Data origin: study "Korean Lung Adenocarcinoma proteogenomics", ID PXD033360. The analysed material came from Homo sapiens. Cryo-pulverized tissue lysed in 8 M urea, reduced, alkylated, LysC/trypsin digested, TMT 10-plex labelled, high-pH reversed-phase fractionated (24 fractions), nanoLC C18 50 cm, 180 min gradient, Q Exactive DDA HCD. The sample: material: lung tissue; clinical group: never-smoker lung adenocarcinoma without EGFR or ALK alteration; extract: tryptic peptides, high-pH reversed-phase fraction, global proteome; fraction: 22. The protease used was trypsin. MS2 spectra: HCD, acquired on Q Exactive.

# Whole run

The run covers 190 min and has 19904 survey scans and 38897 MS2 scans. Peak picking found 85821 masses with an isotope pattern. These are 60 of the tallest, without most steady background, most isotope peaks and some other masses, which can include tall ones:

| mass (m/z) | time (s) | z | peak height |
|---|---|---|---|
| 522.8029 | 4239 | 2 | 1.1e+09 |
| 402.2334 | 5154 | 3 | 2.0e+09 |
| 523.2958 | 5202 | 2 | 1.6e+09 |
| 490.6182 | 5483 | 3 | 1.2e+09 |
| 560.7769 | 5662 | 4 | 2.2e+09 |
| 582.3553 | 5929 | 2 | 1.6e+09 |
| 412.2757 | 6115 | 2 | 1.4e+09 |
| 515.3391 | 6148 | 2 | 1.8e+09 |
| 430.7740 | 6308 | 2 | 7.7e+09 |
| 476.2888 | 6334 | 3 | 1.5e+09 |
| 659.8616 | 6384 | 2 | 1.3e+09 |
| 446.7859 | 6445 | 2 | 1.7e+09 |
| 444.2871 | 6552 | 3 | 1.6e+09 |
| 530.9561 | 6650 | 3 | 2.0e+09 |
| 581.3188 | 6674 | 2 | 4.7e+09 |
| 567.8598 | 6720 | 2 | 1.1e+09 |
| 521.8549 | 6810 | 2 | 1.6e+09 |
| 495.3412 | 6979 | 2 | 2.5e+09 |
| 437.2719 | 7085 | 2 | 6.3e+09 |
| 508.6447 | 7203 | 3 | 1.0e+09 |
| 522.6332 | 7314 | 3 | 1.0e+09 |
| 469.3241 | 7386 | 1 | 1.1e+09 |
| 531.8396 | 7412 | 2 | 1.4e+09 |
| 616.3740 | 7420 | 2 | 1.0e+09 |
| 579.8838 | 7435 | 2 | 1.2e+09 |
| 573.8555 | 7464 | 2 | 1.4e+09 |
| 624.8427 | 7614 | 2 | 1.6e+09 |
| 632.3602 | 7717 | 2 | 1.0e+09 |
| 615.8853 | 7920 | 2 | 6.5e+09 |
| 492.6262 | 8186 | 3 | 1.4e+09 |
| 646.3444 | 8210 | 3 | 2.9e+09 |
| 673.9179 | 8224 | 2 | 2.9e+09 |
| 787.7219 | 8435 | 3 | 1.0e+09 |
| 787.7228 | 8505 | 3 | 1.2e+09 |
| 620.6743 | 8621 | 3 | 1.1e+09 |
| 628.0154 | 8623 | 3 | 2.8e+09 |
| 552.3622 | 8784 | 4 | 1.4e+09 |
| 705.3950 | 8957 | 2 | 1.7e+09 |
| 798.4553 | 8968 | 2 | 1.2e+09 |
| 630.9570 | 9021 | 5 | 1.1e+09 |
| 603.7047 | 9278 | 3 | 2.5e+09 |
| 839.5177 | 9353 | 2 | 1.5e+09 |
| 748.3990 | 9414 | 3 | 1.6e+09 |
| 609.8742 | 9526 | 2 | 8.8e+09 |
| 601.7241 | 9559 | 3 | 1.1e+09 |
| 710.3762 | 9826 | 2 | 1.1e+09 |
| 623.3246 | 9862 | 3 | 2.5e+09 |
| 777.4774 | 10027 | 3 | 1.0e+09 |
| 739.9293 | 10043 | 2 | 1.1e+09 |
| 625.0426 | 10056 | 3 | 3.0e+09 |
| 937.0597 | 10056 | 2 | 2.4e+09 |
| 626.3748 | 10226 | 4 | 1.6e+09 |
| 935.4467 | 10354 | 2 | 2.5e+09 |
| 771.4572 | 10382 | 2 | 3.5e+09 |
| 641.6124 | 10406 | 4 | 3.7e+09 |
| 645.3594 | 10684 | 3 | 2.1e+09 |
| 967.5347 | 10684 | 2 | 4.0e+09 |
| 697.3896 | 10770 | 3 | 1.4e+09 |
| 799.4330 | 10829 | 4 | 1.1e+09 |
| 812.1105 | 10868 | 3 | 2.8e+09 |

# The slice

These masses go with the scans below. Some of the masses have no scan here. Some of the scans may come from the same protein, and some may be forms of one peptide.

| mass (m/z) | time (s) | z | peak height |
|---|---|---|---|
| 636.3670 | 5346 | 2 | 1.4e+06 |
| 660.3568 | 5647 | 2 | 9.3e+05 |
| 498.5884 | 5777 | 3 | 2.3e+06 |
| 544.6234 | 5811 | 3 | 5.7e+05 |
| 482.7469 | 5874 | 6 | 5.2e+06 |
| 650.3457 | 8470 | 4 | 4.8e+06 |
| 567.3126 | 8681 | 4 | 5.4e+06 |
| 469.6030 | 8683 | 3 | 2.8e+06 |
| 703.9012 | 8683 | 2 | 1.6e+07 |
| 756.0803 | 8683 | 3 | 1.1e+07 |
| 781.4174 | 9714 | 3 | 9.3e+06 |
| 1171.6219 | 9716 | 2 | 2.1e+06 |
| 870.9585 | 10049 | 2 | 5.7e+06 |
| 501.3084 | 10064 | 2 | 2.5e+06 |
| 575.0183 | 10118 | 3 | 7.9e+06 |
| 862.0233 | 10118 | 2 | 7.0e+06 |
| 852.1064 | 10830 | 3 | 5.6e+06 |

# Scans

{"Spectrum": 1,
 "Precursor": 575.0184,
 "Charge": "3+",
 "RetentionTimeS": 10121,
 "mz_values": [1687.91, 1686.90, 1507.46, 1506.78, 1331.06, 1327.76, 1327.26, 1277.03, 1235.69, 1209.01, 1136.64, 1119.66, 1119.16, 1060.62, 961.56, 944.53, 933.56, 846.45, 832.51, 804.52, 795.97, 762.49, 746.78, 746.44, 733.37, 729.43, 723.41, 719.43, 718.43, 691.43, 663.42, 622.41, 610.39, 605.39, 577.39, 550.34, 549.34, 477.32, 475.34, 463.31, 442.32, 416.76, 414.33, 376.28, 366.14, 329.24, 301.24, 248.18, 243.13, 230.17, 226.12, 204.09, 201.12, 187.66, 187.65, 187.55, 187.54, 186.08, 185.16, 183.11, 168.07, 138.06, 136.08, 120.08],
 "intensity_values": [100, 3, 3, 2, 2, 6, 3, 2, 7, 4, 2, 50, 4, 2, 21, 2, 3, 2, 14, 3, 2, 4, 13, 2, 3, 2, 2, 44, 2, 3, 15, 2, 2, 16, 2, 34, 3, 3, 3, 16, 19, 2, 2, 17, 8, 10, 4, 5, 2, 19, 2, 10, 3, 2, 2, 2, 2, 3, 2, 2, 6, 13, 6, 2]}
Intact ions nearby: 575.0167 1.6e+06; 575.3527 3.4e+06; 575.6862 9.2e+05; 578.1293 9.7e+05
Fragment annotation: y1 +K[+229.1629] 376.28 | y2 +S 463.31 | y3 +S 550.34 | y4 +L 663.42 | y5 +V 762.49 | b1 +[+229.1629]-V 329.24 | b2 +L 442.32 | b3 +Y 605.39 | b4 +N 719.43 | b5 +L 832.51 | b6 +E 961.56 | b7 +V 1060.62 | b6-NH3 944.53 | a1 301.24 | a2 414.33 | a3 577.39 | a4 691.43 | a5 804.52 | a6 933.56 | internal LS-H2O 183.11 | internal LS 201.12 | internal LE 243.13 | immonium Y 136.08 | tag ion 230.17
Candidate sequences:
1. [+229.1629]-VLYNLEVLSSK[+229.1629] | confident, 99%
Protein: Ubiquitin carboxyl-terminal hydrolase 24 (USP24, Q9UPU5)

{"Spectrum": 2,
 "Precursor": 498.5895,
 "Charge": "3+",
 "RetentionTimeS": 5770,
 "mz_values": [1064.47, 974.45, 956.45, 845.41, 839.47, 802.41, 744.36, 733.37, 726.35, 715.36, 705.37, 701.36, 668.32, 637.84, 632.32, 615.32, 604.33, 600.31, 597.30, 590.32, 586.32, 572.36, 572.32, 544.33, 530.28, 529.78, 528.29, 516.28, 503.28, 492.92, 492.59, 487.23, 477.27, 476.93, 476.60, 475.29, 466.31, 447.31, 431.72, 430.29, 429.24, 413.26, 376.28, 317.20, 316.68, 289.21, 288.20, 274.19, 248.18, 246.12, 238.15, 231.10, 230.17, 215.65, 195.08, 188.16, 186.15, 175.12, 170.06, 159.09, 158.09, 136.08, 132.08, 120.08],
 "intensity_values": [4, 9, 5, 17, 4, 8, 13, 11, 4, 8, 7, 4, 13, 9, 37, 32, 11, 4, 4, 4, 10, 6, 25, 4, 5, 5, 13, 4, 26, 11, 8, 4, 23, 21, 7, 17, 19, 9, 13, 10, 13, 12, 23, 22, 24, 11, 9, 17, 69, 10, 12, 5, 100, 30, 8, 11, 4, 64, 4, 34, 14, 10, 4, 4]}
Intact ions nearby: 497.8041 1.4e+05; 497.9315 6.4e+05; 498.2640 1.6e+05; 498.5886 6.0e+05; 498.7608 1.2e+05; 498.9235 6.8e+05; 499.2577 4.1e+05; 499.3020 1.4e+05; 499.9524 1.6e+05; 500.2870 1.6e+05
Fragment annotation: y1 +R 175.12 | y2 +V 274.19 | y3 +R 430.29 | y3^2 215.65 | y5^2 +SD 316.68 | y7^2 +TE 431.72 | b1 +[+229.1629]-S 317.20 | b2 +W 503.28 | b3 +E 632.32 | b4 +T 733.37 | b7 +ESD 1064.47 | y1-NH3 158.09 | y3-NH3 413.26 | y4-NH3 528.29 | y5-NH3 615.32 | y6-NH3 744.36 | y7-NH3 845.41 | y8-NH3 974.45 | y8-H2O^2 487.23 | b4-H2O 715.36 | a1 289.21 | a2 475.29 | a3 604.33 | a4 705.37 | parent-H2O^3 492.59 | internal ET 231.10 | immonium W 159.09 | tag ion 230.17 | parent-H2O^3 13C 492.92
Candidate sequences:
1. [+229.1629]-SWETESDRVR | confident, 99%
Protein: Ubiquitin carboxyl-terminal hydrolase 24 (USP24, Q9UPU5)

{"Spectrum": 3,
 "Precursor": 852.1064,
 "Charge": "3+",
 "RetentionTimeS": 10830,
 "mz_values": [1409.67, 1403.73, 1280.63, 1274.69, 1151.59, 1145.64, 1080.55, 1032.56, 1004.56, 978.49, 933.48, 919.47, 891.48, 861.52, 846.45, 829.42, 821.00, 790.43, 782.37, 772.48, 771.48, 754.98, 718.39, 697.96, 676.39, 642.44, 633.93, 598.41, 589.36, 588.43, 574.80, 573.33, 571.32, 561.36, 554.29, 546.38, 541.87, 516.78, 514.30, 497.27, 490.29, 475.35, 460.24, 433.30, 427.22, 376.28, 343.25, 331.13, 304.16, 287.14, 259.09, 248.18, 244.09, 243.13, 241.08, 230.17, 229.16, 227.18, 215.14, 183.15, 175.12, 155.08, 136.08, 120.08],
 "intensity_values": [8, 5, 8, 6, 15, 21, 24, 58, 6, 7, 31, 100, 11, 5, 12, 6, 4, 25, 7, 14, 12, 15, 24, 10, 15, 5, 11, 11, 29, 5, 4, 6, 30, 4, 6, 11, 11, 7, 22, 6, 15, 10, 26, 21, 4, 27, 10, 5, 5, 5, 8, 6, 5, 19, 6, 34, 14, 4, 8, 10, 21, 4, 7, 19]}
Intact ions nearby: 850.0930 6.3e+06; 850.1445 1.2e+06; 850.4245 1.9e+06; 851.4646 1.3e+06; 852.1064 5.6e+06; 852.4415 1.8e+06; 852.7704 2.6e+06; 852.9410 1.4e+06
Fragment annotation: y1 +R 175.12 | y2 +E 304.16 | y4 +PI 514.30 | y5 +G 571.32 | y6 +F 718.39 | y7 +Q 846.45 | y8 +S 933.48 | y9 +F 1080.55 | y10 +A 1151.59 | y11 +E 1280.63 | y12 +E 1409.67 | b2 +[+229.1629]-PY 490.29 | b3 +V 589.36 | b4 +S 676.39 | b5 +N 790.43 | b6 +E 919.47 | b7 +L 1032.56 | b8 +L 1145.64 | b9 +E 1274.69 | b10 +E 1403.73 | y2-NH3 287.14 | y4-NH3 497.27 | y5-NH3 554.29 | y7-NH3 829.42 | a3 561.36 | a6 891.48 | a7 1004.56 | internal GP 155.08 | internal EL-CO 215.14 | internal LL 227.18 | internal EE-H2O 241.08 | internal EL 243.13 | internal NE 244.09 | internal EE 259.09 | internal SNE 331.13 | immonium F 120.08 | immonium Y 136.08 | tag ion 230.17
Candidate sequences:
1. [+229.1629]-PYVSNELLEEAFSQFGPIER | confident, 99%
Protein: Splicing factor, proline- and glutamine-rich (SFPQ, P23246)

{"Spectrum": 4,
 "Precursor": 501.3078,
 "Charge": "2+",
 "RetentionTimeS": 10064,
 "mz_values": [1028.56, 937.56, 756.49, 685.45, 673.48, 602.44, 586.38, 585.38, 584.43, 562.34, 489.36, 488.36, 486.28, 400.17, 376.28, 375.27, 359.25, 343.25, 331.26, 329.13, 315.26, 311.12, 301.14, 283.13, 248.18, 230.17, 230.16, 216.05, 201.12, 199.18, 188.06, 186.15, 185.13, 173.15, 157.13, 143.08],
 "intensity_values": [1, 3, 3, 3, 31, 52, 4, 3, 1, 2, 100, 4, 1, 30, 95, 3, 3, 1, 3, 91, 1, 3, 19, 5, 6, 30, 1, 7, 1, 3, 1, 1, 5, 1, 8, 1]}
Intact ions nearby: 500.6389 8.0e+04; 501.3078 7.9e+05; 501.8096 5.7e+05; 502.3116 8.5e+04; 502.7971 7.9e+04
Fragment annotation: none made
Candidate sequences: unassigned

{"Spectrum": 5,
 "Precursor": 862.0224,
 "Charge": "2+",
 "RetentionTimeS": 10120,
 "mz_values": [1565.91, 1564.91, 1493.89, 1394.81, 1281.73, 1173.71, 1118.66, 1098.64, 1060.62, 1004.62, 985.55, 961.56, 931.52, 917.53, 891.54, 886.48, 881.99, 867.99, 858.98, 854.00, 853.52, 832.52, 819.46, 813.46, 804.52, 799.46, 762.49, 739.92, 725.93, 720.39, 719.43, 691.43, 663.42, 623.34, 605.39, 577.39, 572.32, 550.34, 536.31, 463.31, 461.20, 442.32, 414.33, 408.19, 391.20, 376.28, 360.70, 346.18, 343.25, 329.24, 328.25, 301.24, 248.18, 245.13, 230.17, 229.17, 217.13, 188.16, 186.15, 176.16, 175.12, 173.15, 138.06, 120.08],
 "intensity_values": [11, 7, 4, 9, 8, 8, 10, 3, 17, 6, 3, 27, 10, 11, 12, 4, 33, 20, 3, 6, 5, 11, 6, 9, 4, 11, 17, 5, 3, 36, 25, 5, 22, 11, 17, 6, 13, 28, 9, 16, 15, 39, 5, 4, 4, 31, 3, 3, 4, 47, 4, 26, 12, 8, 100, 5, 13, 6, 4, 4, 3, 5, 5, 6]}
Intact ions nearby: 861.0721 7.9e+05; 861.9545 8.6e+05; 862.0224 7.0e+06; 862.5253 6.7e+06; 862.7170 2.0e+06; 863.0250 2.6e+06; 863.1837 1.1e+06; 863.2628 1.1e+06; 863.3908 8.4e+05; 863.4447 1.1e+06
The same neutral mass as scan 1, at another charge and at about the same time. Recurring here: scan 1's b5, b6, b7, y1, y2, y3, y4 and y5.
Fragment annotation: y1 +K[+229.1629] 376.28 | y2 +S 463.31 | y3 +S 550.34 | y4 +L 663.42 | y5 +V 762.49 | y6 +E 891.54 | y7 +L 1004.62 | y8 +N 1118.66 | y9 +Y 1281.73 | y10 +L 1394.81 | b1 +[+229.1629]-V 329.24 | b2 +L 442.32 | b3 +Y 605.39 | b4 +N 719.43 | b5 +L 832.52 | b6 +E 961.56 | b7 +V 1060.62 | b8 +L 1173.71 | a1 301.24 | a2 414.33 | a3 577.39 | a4 691.43 | a5 804.52 | parent-NH3^2 853.52 | internal LYN 391.20 | tag ion 230.17
Candidate sequences:
1. [+229.1629]-VLYNLEVLSSK[+229.1629] | confident, 99%
Protein: Ubiquitin carboxyl-terminal hydrolase 24 (USP24, Q9UPU5)

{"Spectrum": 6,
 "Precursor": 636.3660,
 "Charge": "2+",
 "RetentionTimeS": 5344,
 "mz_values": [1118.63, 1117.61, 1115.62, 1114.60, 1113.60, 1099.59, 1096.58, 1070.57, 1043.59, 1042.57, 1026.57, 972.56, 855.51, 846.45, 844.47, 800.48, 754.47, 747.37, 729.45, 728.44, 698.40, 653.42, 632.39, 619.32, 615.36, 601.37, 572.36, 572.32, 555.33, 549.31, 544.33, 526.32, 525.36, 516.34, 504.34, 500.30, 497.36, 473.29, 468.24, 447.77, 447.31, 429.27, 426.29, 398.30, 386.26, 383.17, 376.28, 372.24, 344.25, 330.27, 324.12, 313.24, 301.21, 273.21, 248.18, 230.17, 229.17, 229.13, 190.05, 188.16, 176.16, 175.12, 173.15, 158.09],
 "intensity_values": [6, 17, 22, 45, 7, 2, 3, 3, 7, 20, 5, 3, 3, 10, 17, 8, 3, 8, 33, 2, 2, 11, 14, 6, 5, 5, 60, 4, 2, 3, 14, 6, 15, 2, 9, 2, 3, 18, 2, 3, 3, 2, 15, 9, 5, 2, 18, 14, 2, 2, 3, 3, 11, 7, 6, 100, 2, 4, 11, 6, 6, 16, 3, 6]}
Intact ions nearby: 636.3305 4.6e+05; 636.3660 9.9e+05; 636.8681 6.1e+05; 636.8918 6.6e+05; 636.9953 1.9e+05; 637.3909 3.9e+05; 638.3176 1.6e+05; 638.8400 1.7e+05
Fragment annotation: y1 +R 175.12 | y6 619.32 | y7 +Q 747.37 | y8 +V 846.45 | b2 +[+229.1629]-PV 426.29 | b3 +V 525.36 | b4 +Q 653.42 | b5 +T 754.47 | b6 +T 855.51 | b8 +GN 1026.57 | y1-NH3 158.09 | y2-NH3 229.13 | a2 398.30 | a3 497.36 | tag ion 230.17
Candidate sequences:
1. [+229.1629]-PVVQTTGNAR | confident, 99%
Protein: Neutral cholesterol ester hydrolase 1 (NCEH1, Q6PIU2)

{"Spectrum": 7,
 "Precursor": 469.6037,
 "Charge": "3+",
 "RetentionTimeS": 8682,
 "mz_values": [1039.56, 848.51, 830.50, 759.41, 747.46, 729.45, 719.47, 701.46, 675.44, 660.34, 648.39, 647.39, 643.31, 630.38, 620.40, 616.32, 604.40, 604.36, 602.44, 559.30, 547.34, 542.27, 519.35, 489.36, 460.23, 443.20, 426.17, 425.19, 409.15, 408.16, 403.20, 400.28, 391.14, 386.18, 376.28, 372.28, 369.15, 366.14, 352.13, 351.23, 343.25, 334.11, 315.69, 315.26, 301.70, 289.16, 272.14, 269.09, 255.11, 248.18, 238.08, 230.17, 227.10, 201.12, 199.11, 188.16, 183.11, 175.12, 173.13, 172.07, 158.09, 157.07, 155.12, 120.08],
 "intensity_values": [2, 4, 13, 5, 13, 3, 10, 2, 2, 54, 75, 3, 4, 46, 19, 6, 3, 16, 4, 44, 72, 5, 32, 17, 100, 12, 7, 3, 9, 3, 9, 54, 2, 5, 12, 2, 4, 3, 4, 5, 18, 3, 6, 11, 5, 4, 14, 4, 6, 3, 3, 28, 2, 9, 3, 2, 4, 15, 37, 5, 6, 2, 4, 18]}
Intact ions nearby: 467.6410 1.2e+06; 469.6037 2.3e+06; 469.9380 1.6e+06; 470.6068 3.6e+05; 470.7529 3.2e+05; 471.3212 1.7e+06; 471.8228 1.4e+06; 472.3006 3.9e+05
Fragment annotation: y1 +R 175.12 | y2 +N 289.16 | y3 +N 403.20 | y4 +G 460.23 | y5 +V 559.30 | y6 +T 660.34 | y7 +V 759.41 | b1 +[+229.1629]-L 343.25 | b2 +G 400.28 | b3 +F 547.34 | b4 +T 648.39 | b5 +V 747.46 | b6 +T 848.51 | y1-NH3 158.09 | y2-NH3 272.14 | y3-NH3 386.18 | y4-NH3 443.20 | y5-NH3 542.27 | y6-NH3 643.31 | b4-H2O 630.38 | b5-H2O 729.45 | b6-H2O 830.50 | a1 315.26 | a2 372.28 | a3 519.35 | a4 620.40 | a5 719.47 | internal GN 172.07 | internal TV-CO 173.13 | internal TV-H2O 183.11 | internal TV 201.12 | immonium F 120.08 | tag ion 230.17
Candidate sequences:
1. [+229.1629]-LGFTVTVGNNR | confident, 99%
Protein: Tripeptidyl-peptidase 2 (TPP2, P29144)

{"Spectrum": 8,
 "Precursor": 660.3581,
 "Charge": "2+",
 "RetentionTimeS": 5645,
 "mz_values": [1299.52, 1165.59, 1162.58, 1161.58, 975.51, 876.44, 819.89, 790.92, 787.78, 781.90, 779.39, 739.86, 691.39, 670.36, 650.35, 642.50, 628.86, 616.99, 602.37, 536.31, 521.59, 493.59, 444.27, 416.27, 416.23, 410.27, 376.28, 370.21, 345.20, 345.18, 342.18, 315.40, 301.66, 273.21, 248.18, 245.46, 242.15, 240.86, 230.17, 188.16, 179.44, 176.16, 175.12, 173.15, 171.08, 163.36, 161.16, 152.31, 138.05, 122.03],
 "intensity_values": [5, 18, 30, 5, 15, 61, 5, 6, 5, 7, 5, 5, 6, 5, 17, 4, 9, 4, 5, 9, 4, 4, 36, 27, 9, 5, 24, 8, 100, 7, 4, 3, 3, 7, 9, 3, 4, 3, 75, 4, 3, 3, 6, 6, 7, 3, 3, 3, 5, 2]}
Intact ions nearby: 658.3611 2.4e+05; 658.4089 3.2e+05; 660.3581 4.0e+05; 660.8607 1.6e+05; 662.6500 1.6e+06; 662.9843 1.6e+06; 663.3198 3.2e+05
Fragment annotation: y1 +K[+229.1629] 376.28 | y2 +C[+57.0215] 536.31 | y3 +N 650.35 | y4 +E 779.39 | y5 +P 876.44 | y6 +V 975.51 | b1 +[+229.1629]-D 345.20 | b2 +V 444.27 | b4 +PE 670.36 | a2 416.27 | tag ion 230.17
Candidate sequences:
1. [+229.1629]-DVPENC[+57.0215]K[+229.1629] | confident, 99%
Protein: Ubiquitin carboxyl-terminal hydrolase 24 (USP24, Q9UPU5)

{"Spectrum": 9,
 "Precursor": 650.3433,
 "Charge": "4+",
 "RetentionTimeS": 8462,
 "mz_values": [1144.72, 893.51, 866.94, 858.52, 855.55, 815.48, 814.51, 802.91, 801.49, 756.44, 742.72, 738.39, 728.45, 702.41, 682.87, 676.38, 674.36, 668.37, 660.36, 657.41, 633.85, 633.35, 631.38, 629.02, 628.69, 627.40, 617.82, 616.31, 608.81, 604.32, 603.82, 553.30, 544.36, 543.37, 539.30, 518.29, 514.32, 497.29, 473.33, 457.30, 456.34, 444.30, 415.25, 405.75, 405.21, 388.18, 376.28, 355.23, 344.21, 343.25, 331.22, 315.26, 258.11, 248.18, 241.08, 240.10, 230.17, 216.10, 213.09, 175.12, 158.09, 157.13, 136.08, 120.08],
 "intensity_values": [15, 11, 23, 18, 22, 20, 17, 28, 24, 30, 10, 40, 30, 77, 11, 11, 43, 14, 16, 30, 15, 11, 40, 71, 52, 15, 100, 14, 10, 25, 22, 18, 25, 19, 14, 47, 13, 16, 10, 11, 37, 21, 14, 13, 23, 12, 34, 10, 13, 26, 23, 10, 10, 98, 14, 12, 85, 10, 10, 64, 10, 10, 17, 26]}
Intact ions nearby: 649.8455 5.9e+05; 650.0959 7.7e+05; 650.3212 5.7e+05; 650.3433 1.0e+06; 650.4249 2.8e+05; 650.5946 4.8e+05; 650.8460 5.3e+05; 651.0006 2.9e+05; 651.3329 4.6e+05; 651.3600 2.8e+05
Fragment annotation: y1 +R 175.12 | y3 +TE 405.21 | y4 +L 518.29 | y5 +L 631.38 | y6 +A 702.41 | y7 +V 801.49 | b1 +[+229.1629]-N 344.21 | b2 +A 415.25 | b3 +V 514.32 | b4 +L 627.40 | b5 +E 756.44 | b6 +H 893.51 | y1-NH3 158.09 | y3-NH3 388.18 | a5 728.45 | tag ion 230.17
Candidate sequences:
1. [+229.1629]-NAVLEHM[+15.9949]EELQEQVALLTER with an M+1 precursor | confident, 98%
Protein: Formin-like protein 1 (FMNL1, O95466)

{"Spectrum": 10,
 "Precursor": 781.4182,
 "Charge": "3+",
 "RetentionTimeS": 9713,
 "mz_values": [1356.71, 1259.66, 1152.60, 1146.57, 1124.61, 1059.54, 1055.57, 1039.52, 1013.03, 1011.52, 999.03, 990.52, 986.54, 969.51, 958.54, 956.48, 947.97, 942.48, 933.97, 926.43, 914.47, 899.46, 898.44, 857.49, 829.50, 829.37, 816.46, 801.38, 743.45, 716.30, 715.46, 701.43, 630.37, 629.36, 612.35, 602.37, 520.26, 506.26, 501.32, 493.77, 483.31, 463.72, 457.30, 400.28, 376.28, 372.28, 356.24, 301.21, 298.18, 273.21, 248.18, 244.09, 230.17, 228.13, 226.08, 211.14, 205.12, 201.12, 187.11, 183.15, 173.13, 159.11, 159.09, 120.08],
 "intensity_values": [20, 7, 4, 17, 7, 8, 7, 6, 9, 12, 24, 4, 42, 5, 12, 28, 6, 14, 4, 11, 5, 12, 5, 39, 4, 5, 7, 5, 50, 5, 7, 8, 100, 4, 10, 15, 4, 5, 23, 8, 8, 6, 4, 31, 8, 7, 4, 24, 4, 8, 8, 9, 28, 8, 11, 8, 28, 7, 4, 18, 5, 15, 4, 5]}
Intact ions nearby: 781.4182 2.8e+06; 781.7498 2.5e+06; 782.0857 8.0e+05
Fragment annotation: y2 +SV 205.12 | y6 701.43 | y7 +D 816.46 | y9 +NE 1059.54 | y10 +S 1146.57 | y11 +L 1259.66 | y12 +P 1356.71 | b1 +[+229.1629]-A 301.21 | b2 +V 400.28 | b3 +T 501.32 | b4 +E 630.37 | b5 +L 743.45 | b6 +N 857.49 | b7 +E 986.54 | b14^2 899.46 | b15^2 +N 956.48 | b16^2 +L 1013.03 | y2-H2O 187.11 | b3-H2O 483.31 | b4-H2O 612.35 | b7-NH3 969.51 | b15-NH3^2 947.97 | a1 273.21 | a2 372.28 | a4 602.37 | a5 715.46 | a6 829.50 | a7 958.54 | internal VT-CO 173.13 | internal PL-CO 183.15 | internal VT 201.12 | internal PL 211.14 | internal NE-H2O 226.08 | internal LN 228.13 | internal NE 244.09 | internal PLS 298.18 | tag ion 230.17
Candidate sequences:
1. [+229.1629]-AVTELNEPLSNEDRNLLSV | confident, 99%
Protein: 14-3-3 protein eta (YWHAH, Q04917)

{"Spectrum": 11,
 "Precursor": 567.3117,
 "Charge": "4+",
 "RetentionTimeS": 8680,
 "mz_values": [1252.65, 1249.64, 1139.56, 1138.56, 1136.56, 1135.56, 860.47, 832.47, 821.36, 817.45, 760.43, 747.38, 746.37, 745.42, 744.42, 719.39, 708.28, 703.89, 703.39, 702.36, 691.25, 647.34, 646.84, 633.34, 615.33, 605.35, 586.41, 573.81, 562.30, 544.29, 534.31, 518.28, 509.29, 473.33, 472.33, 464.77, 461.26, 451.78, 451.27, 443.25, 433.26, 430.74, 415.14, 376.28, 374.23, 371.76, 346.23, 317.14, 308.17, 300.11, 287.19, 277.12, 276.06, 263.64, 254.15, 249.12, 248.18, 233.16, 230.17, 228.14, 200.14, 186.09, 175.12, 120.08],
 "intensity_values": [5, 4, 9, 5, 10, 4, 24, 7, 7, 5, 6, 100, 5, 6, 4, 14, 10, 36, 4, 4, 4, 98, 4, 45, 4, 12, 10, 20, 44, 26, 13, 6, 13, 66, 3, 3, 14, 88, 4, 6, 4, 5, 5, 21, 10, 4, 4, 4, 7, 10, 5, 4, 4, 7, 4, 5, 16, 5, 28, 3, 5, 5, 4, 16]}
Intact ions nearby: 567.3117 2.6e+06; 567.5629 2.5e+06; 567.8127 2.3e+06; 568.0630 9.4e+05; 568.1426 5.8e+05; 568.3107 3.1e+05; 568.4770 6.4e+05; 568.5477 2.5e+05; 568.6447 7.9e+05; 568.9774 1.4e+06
Fragment annotation: y1 +K[+229.1629] 376.28 | y2 +P 473.33 | y3 +I 586.41 | y4^2 +R 371.76 | y5^2 +C[+57.0215] 451.78 | y6^2 +D 509.29 | y7^2 +E 573.81 | y8^2 +F 647.34 | y9^2 +I 703.89 | y10^2 +L 760.43 | y11^2 +N 817.45 | b1 +[+229.1629]-G 287.19 | b2 +S 374.23 | b3 +S 461.26 | b4 +T 562.30 | b5 +A 633.34 | b6 +N 747.38 | b7 +L 860.47 | b3-H2O 443.25 | b4-H2O 544.29 | b5-H2O 615.33 | a2 346.23 | a3 433.26 | a4 534.31 | a5 605.35 | a6 719.39 | a7 832.47 | internal AN 186.09 | internal NL-CO 200.14 | internal NL 228.14 | internal FE-CO 249.12 | internal DC[+57.0215] 276.06 | internal FE 277.12 | internal C[+57.0215]R 317.14 | immonium F 120.08 | tag ion 230.17
Candidate sequences:
1. [+229.1629]-GSSTANLIFEDC[+57.0215]RIPK[+229.1629] | confident, 99%
Protein: Short-chain specific acyl-CoA dehydrogenase, mitochondrial (ACADS, P16219)

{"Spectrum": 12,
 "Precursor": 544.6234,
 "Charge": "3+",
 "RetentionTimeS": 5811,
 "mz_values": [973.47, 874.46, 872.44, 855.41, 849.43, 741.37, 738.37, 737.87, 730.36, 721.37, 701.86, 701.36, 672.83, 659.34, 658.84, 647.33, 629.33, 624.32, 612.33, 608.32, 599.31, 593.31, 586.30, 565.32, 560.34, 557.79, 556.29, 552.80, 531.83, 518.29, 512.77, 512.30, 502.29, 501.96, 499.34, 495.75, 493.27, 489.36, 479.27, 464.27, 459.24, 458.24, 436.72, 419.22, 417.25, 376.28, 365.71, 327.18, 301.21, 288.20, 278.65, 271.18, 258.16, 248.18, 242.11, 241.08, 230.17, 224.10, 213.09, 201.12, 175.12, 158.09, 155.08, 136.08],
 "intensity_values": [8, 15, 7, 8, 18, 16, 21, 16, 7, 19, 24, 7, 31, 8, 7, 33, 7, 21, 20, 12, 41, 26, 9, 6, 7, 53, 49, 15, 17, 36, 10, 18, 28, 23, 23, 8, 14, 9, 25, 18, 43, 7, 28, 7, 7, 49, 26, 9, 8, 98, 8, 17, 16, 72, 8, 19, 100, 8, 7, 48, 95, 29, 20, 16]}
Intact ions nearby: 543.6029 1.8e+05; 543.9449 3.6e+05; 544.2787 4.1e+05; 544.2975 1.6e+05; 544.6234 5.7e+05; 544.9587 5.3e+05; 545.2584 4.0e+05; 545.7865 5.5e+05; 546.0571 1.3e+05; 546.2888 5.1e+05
Fragment annotation: y1 +R 175.12 | y2 +L 288.20 | y3 +E 417.25 | y4 +T 518.29 | y5 +E 647.33 | y7 +NL 874.46 | b2^2 +[+229.1629]-ER 258.16 | b5 +NEN 872.44 | b5^2 436.72 | b6^2 +L 493.27 | b7^2 +E 557.79 | b8^2 +T 608.32 | b9^2 +E 672.83 | y1-NH3 158.09 | y2-NH3 271.18 | y5-H2O 629.33 | b3-NH3 612.33 | b4-NH3 741.37 | b5-NH3 855.41 | b8-H2O^2 599.31 | tag ion 230.17
Candidate sequences:
1. [+229.1629]-ERNENLETELR | confident, 99%
Protein: Coiled-coil domain-containing protein 102B (CCDC102B, Q68D86)

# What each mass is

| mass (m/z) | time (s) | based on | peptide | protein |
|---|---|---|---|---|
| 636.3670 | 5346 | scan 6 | [+229.1629]-PVVQTTGNAR | NCEH1 |
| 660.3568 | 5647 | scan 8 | [+229.1629]-DVPENC[+57.0215]K[+229.1629] | USP24 |
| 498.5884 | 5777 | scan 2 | [+229.1629]-SWETESDRVR | USP24 |
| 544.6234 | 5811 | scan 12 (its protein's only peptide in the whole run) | [+229.1629]-ERNENLETELR | CCDC102B (rests on one peptide) |
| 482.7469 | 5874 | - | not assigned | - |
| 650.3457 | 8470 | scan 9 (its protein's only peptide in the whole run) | [+229.1629]-NAVLEHM[+15.9949]EELQEQVALLTER with an M+1 precursor | FMNL1 (rests on one peptide) |
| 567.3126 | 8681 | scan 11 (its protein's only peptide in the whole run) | [+229.1629]-GSSTANLIFEDC[+57.0215]RIPK[+229.1629] | ACADS (rests on one peptide) |
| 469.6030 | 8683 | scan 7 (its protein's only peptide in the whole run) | [+229.1629]-LGFTVTVGNNR | TPP2 (rests on one peptide) |
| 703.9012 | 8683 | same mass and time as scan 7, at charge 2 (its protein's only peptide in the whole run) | [+229.1629]-LGFTVTVGNNR | TPP2 (rests on one peptide) |
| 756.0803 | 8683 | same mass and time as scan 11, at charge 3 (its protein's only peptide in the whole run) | [+229.1629]-GSSTANLIFEDC[+57.0215]RIPK[+229.1629] | ACADS (rests on one peptide) |
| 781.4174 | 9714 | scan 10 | [+229.1629]-AVTELNEPLSNEDRNLLSV | YWHAH |
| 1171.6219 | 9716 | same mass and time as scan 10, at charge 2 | [+229.1629]-AVTELNEPLSNEDRNLLSV | YWHAH |
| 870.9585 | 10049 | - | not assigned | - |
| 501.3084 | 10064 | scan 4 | not assigned | - |
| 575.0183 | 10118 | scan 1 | [+229.1629]-VLYNLEVLSSK[+229.1629] | USP24 |
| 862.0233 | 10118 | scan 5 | [+229.1629]-VLYNLEVLSSK[+229.1629] | USP24 |
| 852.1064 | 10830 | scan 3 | [+229.1629]-PYVSNELLEEAFSQFGPIER | SFPQ |

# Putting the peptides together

- Scans 1, 2, 5 and 8: 3 peptides of Ubiquitin carboxyl-terminal hydrolase 24 (USP24, Q9UPU5). These scans cover residues 519-528, 1174-1184 and 2273-2279 of its 2620 residues.